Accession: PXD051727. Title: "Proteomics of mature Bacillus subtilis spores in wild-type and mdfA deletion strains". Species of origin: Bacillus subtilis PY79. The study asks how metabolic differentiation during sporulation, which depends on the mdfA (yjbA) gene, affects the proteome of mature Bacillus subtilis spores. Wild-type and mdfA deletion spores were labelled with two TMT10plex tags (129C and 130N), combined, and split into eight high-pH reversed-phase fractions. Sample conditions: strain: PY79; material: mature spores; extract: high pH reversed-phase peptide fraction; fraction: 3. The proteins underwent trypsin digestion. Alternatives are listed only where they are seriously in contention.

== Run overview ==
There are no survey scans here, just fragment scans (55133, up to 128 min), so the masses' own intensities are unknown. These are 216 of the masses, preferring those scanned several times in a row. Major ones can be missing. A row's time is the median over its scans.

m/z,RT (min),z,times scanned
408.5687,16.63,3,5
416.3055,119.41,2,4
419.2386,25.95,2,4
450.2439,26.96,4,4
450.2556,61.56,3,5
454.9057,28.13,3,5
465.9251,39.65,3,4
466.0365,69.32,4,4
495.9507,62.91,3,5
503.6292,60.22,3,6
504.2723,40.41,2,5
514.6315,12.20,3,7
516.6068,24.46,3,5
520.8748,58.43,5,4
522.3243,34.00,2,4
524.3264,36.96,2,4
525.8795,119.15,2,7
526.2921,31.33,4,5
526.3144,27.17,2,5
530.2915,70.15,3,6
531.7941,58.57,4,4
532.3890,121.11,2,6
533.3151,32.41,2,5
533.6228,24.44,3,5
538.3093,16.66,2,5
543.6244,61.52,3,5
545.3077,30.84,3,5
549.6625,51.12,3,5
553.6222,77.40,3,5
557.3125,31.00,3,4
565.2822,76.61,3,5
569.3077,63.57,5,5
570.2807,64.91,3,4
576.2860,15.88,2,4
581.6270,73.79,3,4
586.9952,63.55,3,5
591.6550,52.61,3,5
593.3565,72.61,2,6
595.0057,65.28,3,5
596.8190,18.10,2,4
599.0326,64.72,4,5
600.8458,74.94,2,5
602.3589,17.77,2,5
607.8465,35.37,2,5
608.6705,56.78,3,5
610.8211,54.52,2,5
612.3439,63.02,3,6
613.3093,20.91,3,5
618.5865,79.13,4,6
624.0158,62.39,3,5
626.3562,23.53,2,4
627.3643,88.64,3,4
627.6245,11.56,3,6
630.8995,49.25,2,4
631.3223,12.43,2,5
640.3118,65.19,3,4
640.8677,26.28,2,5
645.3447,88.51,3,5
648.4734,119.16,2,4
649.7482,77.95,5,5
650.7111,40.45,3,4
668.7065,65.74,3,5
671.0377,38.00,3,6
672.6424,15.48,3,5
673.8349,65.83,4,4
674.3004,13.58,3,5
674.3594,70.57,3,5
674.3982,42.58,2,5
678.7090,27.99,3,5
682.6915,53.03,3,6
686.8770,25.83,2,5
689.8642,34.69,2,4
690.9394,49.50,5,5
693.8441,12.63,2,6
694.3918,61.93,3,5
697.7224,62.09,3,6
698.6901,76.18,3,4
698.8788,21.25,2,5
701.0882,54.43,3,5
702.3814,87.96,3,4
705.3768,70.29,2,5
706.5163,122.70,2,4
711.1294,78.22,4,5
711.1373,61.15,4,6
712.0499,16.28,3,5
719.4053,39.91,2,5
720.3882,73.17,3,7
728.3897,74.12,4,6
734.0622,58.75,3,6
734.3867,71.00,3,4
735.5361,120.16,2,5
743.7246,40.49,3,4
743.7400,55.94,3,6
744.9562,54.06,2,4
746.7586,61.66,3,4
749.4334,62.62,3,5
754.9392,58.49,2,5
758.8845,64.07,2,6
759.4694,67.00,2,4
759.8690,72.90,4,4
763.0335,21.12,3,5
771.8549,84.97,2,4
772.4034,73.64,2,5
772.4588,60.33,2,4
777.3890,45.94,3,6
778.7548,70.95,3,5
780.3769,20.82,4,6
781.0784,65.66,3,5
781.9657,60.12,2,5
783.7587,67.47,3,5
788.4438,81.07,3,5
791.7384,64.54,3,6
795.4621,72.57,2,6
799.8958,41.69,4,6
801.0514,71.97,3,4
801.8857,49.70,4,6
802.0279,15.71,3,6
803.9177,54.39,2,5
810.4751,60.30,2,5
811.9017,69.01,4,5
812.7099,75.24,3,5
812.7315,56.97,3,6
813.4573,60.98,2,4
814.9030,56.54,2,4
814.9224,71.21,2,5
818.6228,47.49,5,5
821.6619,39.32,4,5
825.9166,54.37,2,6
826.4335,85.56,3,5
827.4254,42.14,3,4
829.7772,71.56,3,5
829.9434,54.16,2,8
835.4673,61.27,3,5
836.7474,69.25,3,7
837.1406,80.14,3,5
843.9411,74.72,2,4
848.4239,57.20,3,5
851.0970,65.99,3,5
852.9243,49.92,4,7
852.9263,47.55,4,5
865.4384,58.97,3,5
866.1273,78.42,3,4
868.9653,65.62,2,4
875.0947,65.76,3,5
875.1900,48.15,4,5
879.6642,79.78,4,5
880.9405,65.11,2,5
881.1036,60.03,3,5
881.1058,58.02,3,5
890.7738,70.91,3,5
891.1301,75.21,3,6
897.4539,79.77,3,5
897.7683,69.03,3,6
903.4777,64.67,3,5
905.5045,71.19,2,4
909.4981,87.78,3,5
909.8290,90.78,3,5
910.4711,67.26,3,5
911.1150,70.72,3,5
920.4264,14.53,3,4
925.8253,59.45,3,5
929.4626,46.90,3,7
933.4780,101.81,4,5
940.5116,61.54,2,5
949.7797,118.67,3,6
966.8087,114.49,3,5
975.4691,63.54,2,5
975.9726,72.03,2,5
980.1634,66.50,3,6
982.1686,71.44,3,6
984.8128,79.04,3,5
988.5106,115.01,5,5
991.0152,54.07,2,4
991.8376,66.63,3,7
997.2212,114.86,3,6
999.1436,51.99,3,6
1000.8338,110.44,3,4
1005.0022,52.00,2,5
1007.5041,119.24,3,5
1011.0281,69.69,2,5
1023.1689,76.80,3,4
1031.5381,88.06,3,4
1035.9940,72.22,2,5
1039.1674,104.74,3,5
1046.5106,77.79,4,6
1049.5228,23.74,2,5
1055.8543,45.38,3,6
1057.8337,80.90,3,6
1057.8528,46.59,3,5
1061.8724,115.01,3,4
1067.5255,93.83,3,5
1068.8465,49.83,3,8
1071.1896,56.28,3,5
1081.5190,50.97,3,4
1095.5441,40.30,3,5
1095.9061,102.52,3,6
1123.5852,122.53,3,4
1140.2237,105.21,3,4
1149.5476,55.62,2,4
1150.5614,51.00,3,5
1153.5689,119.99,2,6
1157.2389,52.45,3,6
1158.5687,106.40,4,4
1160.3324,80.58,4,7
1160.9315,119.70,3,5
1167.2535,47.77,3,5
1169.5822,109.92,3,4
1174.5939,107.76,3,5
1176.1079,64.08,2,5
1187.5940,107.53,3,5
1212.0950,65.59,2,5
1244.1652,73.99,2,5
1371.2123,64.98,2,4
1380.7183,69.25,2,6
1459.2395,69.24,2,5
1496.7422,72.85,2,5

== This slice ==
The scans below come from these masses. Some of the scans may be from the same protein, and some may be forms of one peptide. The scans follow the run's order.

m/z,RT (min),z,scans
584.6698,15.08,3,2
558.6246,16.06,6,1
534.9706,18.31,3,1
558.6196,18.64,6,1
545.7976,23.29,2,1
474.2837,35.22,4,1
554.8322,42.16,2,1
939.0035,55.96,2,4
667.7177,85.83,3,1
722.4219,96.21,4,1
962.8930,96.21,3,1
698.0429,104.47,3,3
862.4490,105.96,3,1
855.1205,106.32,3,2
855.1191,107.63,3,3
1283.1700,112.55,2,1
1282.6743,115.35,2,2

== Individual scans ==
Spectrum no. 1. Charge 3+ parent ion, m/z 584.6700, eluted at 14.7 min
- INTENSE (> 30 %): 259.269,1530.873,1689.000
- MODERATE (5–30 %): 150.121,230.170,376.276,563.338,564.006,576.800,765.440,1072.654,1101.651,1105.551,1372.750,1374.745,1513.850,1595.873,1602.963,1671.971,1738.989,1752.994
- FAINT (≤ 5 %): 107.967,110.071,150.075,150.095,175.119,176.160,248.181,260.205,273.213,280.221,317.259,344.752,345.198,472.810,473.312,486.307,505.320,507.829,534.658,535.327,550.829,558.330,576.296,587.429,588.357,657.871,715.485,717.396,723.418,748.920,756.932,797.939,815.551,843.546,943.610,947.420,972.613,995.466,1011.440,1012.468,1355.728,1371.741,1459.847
Interpretation: [TMT6plex]-K[TMT6plex]QQQEM[Oxidation]EK[TMT6plex]
Confidence: 90%
Marked peaks: 230.170 = cleaved tag | 376.276 = y1 | 486.307 = b4^2 | 505.320 = y2 | 550.829 = b5^2 | 563.338 = p-CH4SO^3 | 587.429 = b1 | 588.357 = y3-CH4SO | 715.485 = b2 | 717.396 = y4-CH4SO | 815.551 = a3 | 843.546 = b3

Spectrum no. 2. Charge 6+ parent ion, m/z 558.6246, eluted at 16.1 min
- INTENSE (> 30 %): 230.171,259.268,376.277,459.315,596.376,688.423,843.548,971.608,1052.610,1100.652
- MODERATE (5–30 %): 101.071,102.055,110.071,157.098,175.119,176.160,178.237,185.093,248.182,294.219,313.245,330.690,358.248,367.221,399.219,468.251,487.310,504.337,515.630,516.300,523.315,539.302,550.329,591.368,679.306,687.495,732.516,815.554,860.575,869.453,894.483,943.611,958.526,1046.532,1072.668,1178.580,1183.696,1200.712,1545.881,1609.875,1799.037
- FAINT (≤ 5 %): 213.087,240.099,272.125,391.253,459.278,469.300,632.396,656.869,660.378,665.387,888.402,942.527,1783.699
Interpretation: [TMT6plex]-K[TMT6plex]QQQEM[Oxidation]EK[TMT6plex]EQNDQSDHHM[Oxidation]K[TMT6plex]
Confidence: 90%
Marked peaks: 101.071 = immonium Q | 102.055 = immonium E | 110.071 = immonium H | 230.171 = cleaved tag | 294.219 = b1^2 | 330.690 = y3^2 | 358.248 = b2^2 | 367.221 = y4-CH4SO^2 | 376.277 = y1 | 399.219 = y4^2 | 459.315 = y2-CH4SO | 523.315 = y2 | 596.376 = y3-CH4SO | 660.378 = y3 | 687.495 = a2 | 815.554 = a3 | 843.548 = b3 | 943.611 = a4 | 971.608 = b4 | 1100.652 = b5 | 1178.580 = y8-CH4SO | 1183.696 = b6-CH4SO | 1799.037 = b9-CH4SO

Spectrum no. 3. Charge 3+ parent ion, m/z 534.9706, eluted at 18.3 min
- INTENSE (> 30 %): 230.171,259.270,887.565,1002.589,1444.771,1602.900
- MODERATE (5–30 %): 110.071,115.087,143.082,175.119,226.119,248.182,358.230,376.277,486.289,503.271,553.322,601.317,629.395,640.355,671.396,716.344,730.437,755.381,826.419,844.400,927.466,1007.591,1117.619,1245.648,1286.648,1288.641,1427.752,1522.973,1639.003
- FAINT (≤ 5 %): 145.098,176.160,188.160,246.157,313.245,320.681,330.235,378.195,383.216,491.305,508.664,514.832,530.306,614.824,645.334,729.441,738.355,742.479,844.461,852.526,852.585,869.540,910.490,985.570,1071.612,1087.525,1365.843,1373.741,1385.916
Interpretation: [TMT6plex]-QQN[Deamidated]DQLNRK[TMT6plex]
Confidence: 99%
Marked peaks: 230.171 = cleaved tag | 330.235 = a1 | 358.230 = b1 | 376.277 = y1 | 486.289 = b2 | 601.317 = b3 | 614.824 = y8-NH3^2 | 629.395 = y3-NH3 | 716.344 = b4 | 742.479 = y4-NH3 | 844.400 = b5 | 887.565 = y5 | 985.570 = y6-NH3 | 1002.589 = y6 | 1117.619 = y7 | 1602.900 = p

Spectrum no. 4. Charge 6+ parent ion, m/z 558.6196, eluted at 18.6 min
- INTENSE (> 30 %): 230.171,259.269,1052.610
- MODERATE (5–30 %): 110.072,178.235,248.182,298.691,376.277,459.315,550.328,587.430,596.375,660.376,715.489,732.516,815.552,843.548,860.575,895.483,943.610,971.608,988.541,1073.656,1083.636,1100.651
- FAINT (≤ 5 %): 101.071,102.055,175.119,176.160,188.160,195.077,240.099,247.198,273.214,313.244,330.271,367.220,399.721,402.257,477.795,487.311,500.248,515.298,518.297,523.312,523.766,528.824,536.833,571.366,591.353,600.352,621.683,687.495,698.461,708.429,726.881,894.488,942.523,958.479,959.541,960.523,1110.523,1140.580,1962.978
The same precursor as scan 2, but 3 min later. The peaks in common include that scan's b3, b4, b5, y1, y2 and y3.
Interpretation: [TMT6plex]-K[TMT6plex]QQQEM[Oxidation]EK[TMT6plex]EQNDQSDHHM[Oxidation]K[TMT6plex]
Confidence: 99%
Marked peaks: 101.071 = immonium Q | 102.055 = immonium E | 110.072 = immonium H | 230.171 = cleaved tag | 376.277 = y1 | 459.315 = y2-CH4SO | 477.795 = b4-NH3^2 | 500.248 = y6^2 | 523.312 = y2 | 587.430 = b1 | 596.375 = y3-CH4SO | 621.683 = b9^3 | 660.376 = y3 | 687.495 = a2 | 698.461 = b2-NH3 | 715.489 = b2 | 815.552 = a3 | 843.548 = b3 | 943.610 = a4 | 971.608 = b4 | 1100.651 = b5 | 1110.523 = y7-NH3

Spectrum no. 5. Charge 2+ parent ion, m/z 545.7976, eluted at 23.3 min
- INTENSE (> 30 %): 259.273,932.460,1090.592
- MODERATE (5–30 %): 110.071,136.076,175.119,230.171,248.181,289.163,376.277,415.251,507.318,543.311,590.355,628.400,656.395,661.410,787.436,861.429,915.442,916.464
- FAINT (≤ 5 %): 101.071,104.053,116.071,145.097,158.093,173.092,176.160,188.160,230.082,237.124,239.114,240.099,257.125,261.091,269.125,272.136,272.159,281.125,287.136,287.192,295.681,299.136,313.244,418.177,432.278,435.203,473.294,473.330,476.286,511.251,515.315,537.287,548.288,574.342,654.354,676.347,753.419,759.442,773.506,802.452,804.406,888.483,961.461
Interpretation: [TMT6plex]-GQQLMER
Confidence: 99%
Marked peaks: 101.071 = immonium Q | 104.053 = immonium M | 158.093 = y1-NH3 | 175.119 = y1 | 230.171 = cleaved tag | 287.136 = y2-NH3 | 287.192 = b1 | 415.251 = b2 | 418.177 = y3-NH3 | 435.203 = y3 | 515.315 = a3 | 537.287 = p-NH3^2 | 543.311 = b3 | 548.288 = y4 | 628.400 = a4 | 656.395 = b4 | 676.347 = y5 | 759.442 = a5 | 787.436 = b5 | 804.406 = y6 | 1090.592 = p

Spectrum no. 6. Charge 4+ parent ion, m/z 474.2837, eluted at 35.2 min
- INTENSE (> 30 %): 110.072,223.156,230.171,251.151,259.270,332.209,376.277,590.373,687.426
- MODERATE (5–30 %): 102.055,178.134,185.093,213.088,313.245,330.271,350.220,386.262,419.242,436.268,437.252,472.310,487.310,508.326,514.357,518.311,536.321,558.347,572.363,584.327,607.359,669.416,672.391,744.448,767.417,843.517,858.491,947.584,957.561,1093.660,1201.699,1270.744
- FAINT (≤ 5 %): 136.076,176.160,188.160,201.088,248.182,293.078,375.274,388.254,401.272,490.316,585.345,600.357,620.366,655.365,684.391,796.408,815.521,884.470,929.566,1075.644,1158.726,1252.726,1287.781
Interpretation: HLVSVAEK[TMT6plex]NPDVK[TMT6plex]
Confidence: 99%
Marked peaks: 102.055 = immonium E | 110.072 = immonium H | 185.093 = internal-PD-CO | 201.088 = internal-AE | 213.088 = internal-PD | 223.156 = a2 | 230.171 = cleaved tag | 251.151 = b2 | 332.209 = b3-H2O | 350.220 = b3 | 376.277 = y1 | 419.242 = b4-H2O | 437.252 = b4 | 472.310 = internal-K[TMT6plex]N | 487.310 = internal-EK[TMT6plex] | 508.326 = a5 | 518.311 = b5-H2O | 536.321 = b5 | 558.347 = internal-AEK[TMT6plex] | 572.363 = y3-H2O | 590.373 = y3 | 607.359 = b6 | 669.416 = y4-H2O | 672.391 = internal-AEK[TMT6plex]N | 684.391 = internal-K[TMT6plex]NPD | 687.426 = y4 | 1075.644 = b8-H2O | 1093.660 = b8 | 1158.726 = y6 | 1270.744 = y7-NH3 | 1287.781 = y7

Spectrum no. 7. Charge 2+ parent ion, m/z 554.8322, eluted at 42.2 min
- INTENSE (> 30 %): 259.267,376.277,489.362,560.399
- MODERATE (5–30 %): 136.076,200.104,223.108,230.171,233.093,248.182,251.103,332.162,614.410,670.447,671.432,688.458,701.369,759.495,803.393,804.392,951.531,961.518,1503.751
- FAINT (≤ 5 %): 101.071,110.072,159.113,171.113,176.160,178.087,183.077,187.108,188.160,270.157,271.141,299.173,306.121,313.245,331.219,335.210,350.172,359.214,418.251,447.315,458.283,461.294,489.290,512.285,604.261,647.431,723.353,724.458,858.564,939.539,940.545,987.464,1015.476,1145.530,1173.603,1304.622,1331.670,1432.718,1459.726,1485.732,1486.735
Interpretation: YSVAQALK[TMT6plex]
Confidence: 99%
Marked peaks: 101.071 = immonium Q | 136.076 = immonium Y | 223.108 = a2 | 230.171 = cleaved tag | 233.093 = b2-H2O | 251.103 = b2 | 271.141 = internal-AQA | 299.173 = internal-VAQ | 332.162 = b3-H2O | 350.172 = b3 | 376.277 = y1 | 489.362 = y2 | 560.399 = y3 | 670.447 = y4-H2O | 671.432 = y4-NH3 | 688.458 = y4 | 759.495 = y5 | 858.564 = y6

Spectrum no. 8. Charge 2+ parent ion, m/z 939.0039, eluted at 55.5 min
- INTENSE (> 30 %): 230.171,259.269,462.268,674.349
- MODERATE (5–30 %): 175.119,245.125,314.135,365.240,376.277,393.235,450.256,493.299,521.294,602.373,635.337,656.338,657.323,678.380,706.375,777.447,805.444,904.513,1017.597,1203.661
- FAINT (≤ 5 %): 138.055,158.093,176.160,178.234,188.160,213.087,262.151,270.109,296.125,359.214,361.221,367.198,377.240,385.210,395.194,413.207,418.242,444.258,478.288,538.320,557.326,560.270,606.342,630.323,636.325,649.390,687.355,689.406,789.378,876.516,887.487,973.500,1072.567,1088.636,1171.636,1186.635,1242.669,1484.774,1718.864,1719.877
Interpretation: [TMT6plex]-YGANAVVIADPDTVSR
Confidence: 99%
Marked peaks: 158.093 = y1-NH3 | 175.119 = y1 | 213.087 = internal-DP | 230.171 = cleaved tag | 245.125 = y2-NH3 | 262.151 = y2 | 296.125 = internal-PDT-H2O | 314.135 = internal-PDT | 361.221 = y3 | 365.240 = a1 | 393.235 = b1 | 413.207 = internal-PDTV | 444.258 = y4-H2O | 450.256 = b2 | 462.268 = y4 | 493.299 = a3 | 521.294 = b3 | 560.270 = y5-NH3 | 635.337 = b4 | 656.338 = y6-H2O | 657.323 = y6-NH3 | 674.349 = y6 | 678.380 = a5 | 706.375 = b5 | 777.447 = a6 | 789.378 = y7 | 805.444 = b6 | 876.516 = a7 | 887.487 = b7-NH3 | 904.513 = b7 | 973.500 = y9 | 1017.597 = b8 | 1072.567 = y10 | 1088.636 = b9 | 1171.636 = y11 | 1186.635 = b10-NH3 | 1203.661 = b10 | 1242.669 = y12 | 1484.774 = y15

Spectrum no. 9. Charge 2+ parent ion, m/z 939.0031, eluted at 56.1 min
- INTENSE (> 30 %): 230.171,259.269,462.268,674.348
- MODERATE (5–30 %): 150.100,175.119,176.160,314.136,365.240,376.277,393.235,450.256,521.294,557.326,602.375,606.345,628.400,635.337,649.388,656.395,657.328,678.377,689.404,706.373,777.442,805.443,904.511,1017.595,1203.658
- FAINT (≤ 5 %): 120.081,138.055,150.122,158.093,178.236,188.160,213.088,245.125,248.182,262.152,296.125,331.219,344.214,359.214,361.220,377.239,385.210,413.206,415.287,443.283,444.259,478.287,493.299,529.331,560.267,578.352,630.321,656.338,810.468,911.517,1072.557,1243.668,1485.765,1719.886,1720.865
The same precursor as scan 8. Recurring here: that scan's b8, b10, y1, y2, y3, y4, y6 and y10.
Interpretation: [TMT6plex]-YGANAVVIADPDTVSR
Confidence: 99%
Marked peaks: 158.093 = y1-NH3 | 175.119 = y1 | 213.088 = internal-DP | 230.171 = cleaved tag | 245.125 = y2-NH3 | 262.152 = y2 | 296.125 = internal-PDT-H2O | 314.136 = internal-PDT | 361.220 = y3 | 365.240 = a1 | 393.235 = b1 | 413.206 = internal-PDTV | 444.259 = y4-H2O | 450.256 = b2 | 462.268 = y4 | 493.299 = a3 | 521.294 = b3 | 560.267 = y5-NH3 | 635.337 = b4 | 656.338 = y6-H2O | 657.328 = y6-NH3 | 674.348 = y6 | 678.377 = a5 | 706.373 = b5 | 777.442 = a6 | 805.443 = b6 | 904.511 = b7 | 1017.595 = b8 | 1072.557 = y10 | 1203.658 = b10

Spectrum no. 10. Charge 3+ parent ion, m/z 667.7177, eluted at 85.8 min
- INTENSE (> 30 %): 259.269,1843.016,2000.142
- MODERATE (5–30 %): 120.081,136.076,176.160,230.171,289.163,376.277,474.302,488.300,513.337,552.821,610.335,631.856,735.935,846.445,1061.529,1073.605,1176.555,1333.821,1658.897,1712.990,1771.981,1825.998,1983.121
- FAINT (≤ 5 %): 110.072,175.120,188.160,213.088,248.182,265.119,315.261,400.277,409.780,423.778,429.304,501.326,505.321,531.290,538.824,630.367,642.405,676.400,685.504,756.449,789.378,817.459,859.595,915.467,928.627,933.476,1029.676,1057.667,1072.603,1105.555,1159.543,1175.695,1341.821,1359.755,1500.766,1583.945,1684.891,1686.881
Interpretation: [TMT6plex]-LGLENVK[TMT6plex]EELENR
Confidence: 90%
Marked peaks: 175.120 = y1 | 230.171 = cleaved tag | 289.163 = y2 | 315.261 = a1 | 400.277 = b2 | 531.290 = y4 | 642.405 = b4 | 735.935 = b9^2 | 756.449 = b5 | 789.378 = y6 | 1341.821 = b8 | 1359.755 = y9 | 1583.945 = b10 | 1658.897 = y12 | 1712.990 = b11

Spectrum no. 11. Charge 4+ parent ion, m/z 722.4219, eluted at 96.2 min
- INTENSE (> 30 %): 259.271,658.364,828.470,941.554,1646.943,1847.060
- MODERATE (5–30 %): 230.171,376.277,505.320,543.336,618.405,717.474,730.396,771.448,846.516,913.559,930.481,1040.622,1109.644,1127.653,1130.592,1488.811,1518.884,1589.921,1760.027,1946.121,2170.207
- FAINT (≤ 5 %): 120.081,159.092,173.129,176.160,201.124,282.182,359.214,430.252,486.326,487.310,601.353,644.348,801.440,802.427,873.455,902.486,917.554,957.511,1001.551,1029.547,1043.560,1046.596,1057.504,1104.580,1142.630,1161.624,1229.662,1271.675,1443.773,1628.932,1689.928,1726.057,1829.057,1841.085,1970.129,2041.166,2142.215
Interpretation: [TMT6plex]-EALDLGLVSIGAK[TMT6plex]DEAEVIEK[TMT6plex]
Confidence: 99%
Marked peaks: 173.129 = internal-SI-CO | 201.124 = internal-SI | 230.171 = cleaved tag | 359.214 = b1 | 376.277 = y1 | 430.252 = b2 | 486.326 = internal-GAK[TMT6plex] | 487.310 = y2-H2O | 505.320 = y2 | 543.336 = b3 | 601.353 = internal-GAK[TMT6plex]D | 618.405 = y3 | 658.364 = b4 | 717.474 = y4 | 771.448 = b5 | 828.470 = b6 | 846.516 = y5 | 913.559 = a7 | 917.554 = y6 | 941.554 = b7 | 1040.622 = b8 | 1046.596 = y7 | 1109.644 = b9-H2O | 1127.653 = b9 | 1161.624 = y8 | 1518.884 = y9 | 1589.921 = y10 | 1628.932 = y11-H2O | 1646.943 = y11 | 1726.057 = b13 | 1760.027 = y12 | 1829.057 = y13-H2O | 1841.085 = b14 | 1847.060 = y13 | 1946.121 = y14 | 1970.129 = b15 | 2041.166 = b16 | 2142.215 = a17 | 2170.207 = b17

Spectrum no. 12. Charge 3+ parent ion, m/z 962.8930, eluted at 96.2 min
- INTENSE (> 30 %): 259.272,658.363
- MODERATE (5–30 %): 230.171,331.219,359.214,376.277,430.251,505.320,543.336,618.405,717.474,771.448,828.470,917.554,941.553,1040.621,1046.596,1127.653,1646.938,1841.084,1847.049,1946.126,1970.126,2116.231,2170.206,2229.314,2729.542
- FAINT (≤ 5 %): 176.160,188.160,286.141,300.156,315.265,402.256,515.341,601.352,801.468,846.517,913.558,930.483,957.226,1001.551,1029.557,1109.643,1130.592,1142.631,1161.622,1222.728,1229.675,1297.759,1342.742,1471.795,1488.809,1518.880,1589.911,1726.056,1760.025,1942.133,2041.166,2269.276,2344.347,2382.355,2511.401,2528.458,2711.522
The same neutral mass as scan 11, in a different charge state and at about the same time. The peaks in common include scan 11's y7, y8, y9, y10, y11, y12, y13 and y14.
Interpretation: [TMT6plex]-EALDLGLVSIGAK[TMT6plex]DEAEVIEK[TMT6plex]
Confidence: 99%
Marked peaks: 230.171 = cleaved tag | 286.141 = internal-DLG | 300.156 = internal-ALD | 331.219 = a1 | 359.214 = b1 | 376.277 = y1 | 402.256 = a2 | 430.251 = b2 | 505.320 = y2 | 515.341 = a3 | 543.336 = b3 | 601.352 = internal-GAK[TMT6plex]D | 618.405 = y3 | 658.363 = b4 | 717.474 = y4 | 771.448 = b5 | 828.470 = b6 | 846.517 = y5 | 913.558 = a7 | 917.554 = y6 | 941.553 = b7 | 957.226 = p-NH3^3 | 1040.621 = b8 | 1046.596 = y7 | 1109.643 = b9-H2O | 1127.653 = b9 | 1161.622 = y8 | 1222.728 = b10-H2O | 1297.759 = b11 | 1518.880 = y9 | 1589.911 = y10 | 1646.938 = y11 | 1726.056 = b13 | 1760.025 = y12 | 1841.084 = b14 | 1847.049 = y13 | 1942.133 = a15 | 1946.126 = y14 | 1970.126 = b15 | 2041.166 = b16 | 2116.231 = y16 | 2170.206 = b17 | 2229.314 = y17 | 2269.276 = b18 | 2344.347 = y18 | 2382.355 = b19 | 2511.401 = b20 | 2528.458 = y20

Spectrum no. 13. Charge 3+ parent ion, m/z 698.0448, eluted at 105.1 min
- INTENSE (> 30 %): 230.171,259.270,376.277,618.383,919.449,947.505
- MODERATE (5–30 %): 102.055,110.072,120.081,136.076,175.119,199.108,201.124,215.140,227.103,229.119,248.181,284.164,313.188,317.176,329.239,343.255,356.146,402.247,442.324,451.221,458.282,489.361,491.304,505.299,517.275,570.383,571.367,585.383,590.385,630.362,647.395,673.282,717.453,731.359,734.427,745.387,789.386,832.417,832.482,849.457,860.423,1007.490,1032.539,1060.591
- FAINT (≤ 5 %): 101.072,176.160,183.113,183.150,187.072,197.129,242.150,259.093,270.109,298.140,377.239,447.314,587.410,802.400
Interpretation: [TMT6plex]-FQIVDDIISSDIDINR
Confidence: 99%
Marked peaks: 101.072 = immonium Q | 120.081 = immonium F | 175.119 = y1 | 183.113 = internal-IS-H2O | 201.124 = internal-IS | 229.119 = internal-DI | 230.171 = cleaved tag | 242.150 = internal-QI | 377.239 = b1 | 402.247 = y3 | 451.221 = y8-H2O^2 | 505.299 = b2 | 517.275 = y4 | 590.385 = a3 | 618.383 = b3 | 630.362 = y5 | 717.453 = b4 | 745.387 = y6 | 832.417 = y7 | 832.482 = b5 | 919.449 = y8 | 947.505 = b6 | 1032.539 = y9 | 1060.591 = b7

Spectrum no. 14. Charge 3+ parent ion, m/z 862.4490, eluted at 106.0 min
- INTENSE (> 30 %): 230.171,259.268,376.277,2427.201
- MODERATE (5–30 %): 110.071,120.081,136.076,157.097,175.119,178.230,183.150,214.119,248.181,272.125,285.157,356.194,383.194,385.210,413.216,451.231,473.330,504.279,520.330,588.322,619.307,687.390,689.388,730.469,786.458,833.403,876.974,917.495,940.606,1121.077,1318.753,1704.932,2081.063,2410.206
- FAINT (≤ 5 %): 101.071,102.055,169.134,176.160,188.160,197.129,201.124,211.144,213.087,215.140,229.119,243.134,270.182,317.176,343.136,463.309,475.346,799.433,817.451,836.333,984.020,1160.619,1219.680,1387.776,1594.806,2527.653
Interpretation: [TMT6plex]-DATAVVLGGYAVVGIDVDDTLDR with a sodium ion in place of a proton (+21.982 Da); the site is not settled
Confidence: 40%
Marked peaks: 136.076 = immonium Y | 175.119 = y1 | 230.171 = cleaved tag | 504.279 = y4 | 588.322 = b4 | 619.307 = y5 | 687.390 = b5 | 786.458 = b6 | 833.403 = y7 | 1121.077 = y22^2

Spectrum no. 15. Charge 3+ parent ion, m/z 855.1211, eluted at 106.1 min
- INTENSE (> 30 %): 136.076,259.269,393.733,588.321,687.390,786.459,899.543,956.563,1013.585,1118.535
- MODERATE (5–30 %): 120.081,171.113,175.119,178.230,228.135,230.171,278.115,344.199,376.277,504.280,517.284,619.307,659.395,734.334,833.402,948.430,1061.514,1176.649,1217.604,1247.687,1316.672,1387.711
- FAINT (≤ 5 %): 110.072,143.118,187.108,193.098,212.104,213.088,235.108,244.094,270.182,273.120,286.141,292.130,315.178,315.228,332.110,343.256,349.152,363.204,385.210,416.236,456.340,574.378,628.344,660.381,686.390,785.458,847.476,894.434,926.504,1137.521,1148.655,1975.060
Interpretation: [TMT6plex]-DATAVVLGGYAVVGIDVDDTLDR
Confidence: 99%
Marked peaks: 136.076 = immonium Y | 143.118 = internal-AV-CO | 171.113 = internal-AV | 175.119 = y1 | 228.135 = internal-LGG | 230.171 = cleaved tag | 235.108 = internal-YA | 270.182 = internal-AVV | 273.120 = y2-NH3 | 278.115 = internal-GGY | 286.141 = internal-GID | 292.130 = internal-GYA | 332.110 = internal-DDT | 349.152 = internal-GGYA | 385.210 = internal-VGID | 416.236 = b2 | 504.280 = y4 | 517.284 = b3 | 588.321 = b4 | 619.307 = y5 | 659.395 = a5 | 687.390 = b5 | 734.334 = y6 | 786.459 = b6 | 833.402 = y7 | 899.543 = b7 | 948.430 = y8 | 956.563 = b8 | 1013.585 = b9 | 1061.514 = y9 | 1118.535 = y10 | 1148.655 = a10 | 1176.649 = b10 | 1217.604 = y11 | 1247.687 = b11 | 1316.672 = y12 | 1387.711 = y13

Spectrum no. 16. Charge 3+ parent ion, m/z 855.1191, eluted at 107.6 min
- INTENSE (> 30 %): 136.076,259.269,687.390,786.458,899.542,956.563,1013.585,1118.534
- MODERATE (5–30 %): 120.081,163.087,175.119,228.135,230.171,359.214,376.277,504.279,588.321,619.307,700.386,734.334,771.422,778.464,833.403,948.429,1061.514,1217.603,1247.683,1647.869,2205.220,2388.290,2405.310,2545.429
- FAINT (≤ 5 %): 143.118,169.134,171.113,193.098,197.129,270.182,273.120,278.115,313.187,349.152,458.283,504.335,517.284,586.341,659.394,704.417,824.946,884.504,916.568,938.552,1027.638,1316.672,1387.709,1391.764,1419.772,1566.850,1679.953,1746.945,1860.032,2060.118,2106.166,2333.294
The same precursor as scan 15, but 2 min later. The peaks in common include scan 15's y6, y7, y8, y9, y10, y11, y12 and y13.
Interpretation: [TMT6plex]-DATAVVLGGYAVVGIDVDDTLDR
Confidence: 99%
Marked peaks: 136.076 = immonium Y | 143.118 = internal-AV-CO | 171.113 = internal-AV | 175.119 = y1 | 228.135 = internal-LGG | 230.171 = cleaved tag | 270.182 = internal-AVV | 273.120 = y2-NH3 | 278.115 = internal-GGY | 349.152 = internal-GGYA | 504.279 = y4 | 517.284 = b3 | 588.321 = b4 | 619.307 = y5 | 659.394 = a5 | 687.390 = b5 | 734.334 = y6 | 786.458 = b6 | 833.403 = y7 | 899.542 = b7 | 938.552 = b8-H2O | 948.429 = y8 | 956.563 = b8 | 1013.585 = b9 | 1061.514 = y9 | 1118.534 = y10 | 1217.603 = y11 | 1247.683 = b11 | 1316.672 = y12 | 1387.709 = y13

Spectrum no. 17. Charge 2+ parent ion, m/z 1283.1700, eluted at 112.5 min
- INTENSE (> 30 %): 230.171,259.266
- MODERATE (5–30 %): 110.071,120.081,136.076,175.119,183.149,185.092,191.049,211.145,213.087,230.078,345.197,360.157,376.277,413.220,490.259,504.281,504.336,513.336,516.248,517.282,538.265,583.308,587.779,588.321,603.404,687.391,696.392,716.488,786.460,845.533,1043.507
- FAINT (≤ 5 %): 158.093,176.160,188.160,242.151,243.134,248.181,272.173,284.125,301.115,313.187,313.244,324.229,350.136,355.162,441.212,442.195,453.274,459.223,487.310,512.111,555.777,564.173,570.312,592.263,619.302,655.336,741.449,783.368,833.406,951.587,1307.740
Interpretation: [TMT6plex]-DATAVVLGGYAVVGIDVDDTLDR picked at isotope +2
Confidence: 90%
Marked peaks: 136.076 = immonium Y | 158.093 = y1-NH3 | 175.119 = y1 | 230.171 = cleaved tag | 345.197 = b1 | 504.281 = y4 | 517.282 = b3 | 570.312 = b4-H2O | 588.321 = b4 | 619.302 = y5 | 687.391 = b5 | 786.460 = b6 | 833.406 = y7 | 1043.507 = y9-H2O

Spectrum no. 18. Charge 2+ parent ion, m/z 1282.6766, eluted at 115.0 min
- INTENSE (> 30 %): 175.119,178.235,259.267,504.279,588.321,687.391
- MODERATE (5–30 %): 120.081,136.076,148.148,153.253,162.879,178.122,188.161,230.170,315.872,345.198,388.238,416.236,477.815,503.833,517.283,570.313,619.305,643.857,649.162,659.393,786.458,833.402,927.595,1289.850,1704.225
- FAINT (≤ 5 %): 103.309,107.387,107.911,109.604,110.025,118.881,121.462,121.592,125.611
Interpretation: [TMT6plex]-DATAVVLGGYAVVGIDVDDTLDR picked at isotope +1
Confidence: 90%
Marked peaks: 136.076 = immonium Y | 175.119 = y1 | 230.170 = cleaved tag | 345.198 = b1 | 388.238 = a2 | 416.236 = b2 | 504.279 = y4 | 517.283 = b3 | 570.313 = b4-H2O | 588.321 = b4 | 619.305 = y5 | 659.393 = a5 | 687.391 = b5 | 786.458 = b6 | 833.402 = y7

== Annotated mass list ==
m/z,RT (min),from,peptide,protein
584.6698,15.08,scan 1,[TMT6plex]-K[TMT6plex]QQQEM[Oxidation]EK[TMT6plex],ylaJ
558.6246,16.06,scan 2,[TMT6plex]-K[TMT6plex]QQQEM[Oxidation]EK[TMT6plex]EQNDQSDHHM[Oxidation]K[TMT6plex],ylaJ
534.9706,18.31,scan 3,[TMT6plex]-QQN[Deamidated]DQLNRK[TMT6plex],ylaJ
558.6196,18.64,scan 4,[TMT6plex]-K[TMT6plex]QQQEM[Oxidation]EK[TMT6plex]EQNDQSDHHM[Oxidation]K[TMT6plex],ylaJ
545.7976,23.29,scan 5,[TMT6plex]-GQQLMER,fadB
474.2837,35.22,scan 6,HLVSVAEK[TMT6plex]NPDVK[TMT6plex],ylaJ
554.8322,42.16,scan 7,YSVAQALK[TMT6plex],ylaJ
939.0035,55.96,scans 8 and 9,[TMT6plex]-YGANAVVIADPDTVSR,ylaJ
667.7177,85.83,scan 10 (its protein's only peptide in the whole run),[TMT6plex]-LGLENVK[TMT6plex]EELENR,cysI (rests on one peptide)
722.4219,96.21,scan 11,[TMT6plex]-EALDLGLVSIGAK[TMT6plex]DEAEVIEK[TMT6plex],fadB
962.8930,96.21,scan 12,[TMT6plex]-EALDLGLVSIGAK[TMT6plex]DEAEVIEK[TMT6plex],fadB
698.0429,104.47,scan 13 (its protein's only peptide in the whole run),[TMT6plex]-FQIVDDIISSDIDINR,yitD (rests on one peptide)
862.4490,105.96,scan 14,"[TMT6plex]-DATAVVLGGYAVVGIDVDDTLDR plus a sodium ion in place of a proton (+21.982 Da), site not determined (only a guess)","ylaJ, if the peptide is right"
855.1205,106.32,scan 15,[TMT6plex]-DATAVVLGGYAVVGIDVDDTLDR,ylaJ
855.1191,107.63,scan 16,[TMT6plex]-DATAVVLGGYAVVGIDVDDTLDR,ylaJ
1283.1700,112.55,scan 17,[TMT6plex]-DATAVVLGGYAVVGIDVDDTLDR picked at isotope +2,ylaJ
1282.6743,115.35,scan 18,[TMT6plex]-DATAVVLGGYAVVGIDVDDTLDR picked at isotope +1,ylaJ

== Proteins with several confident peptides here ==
- Scans 1, 2, 3, 4, 6, 7, 8, 9, 15, 16, 17 and 18: 7 peptides of Probable spore germination lipoprotein YlaJ (ylaJ, O07634). These scans cover residues 62-97, 105-112, 116-131 and 178-204 of its 209 residues. Scan 14 may belong here too.
- Scans 5, 11 and 12: 2 peptides of Probable enoyl-CoA hydratase (fadB, P94549). These scans cover residues 83-89 and 169-189 of its 258 residues.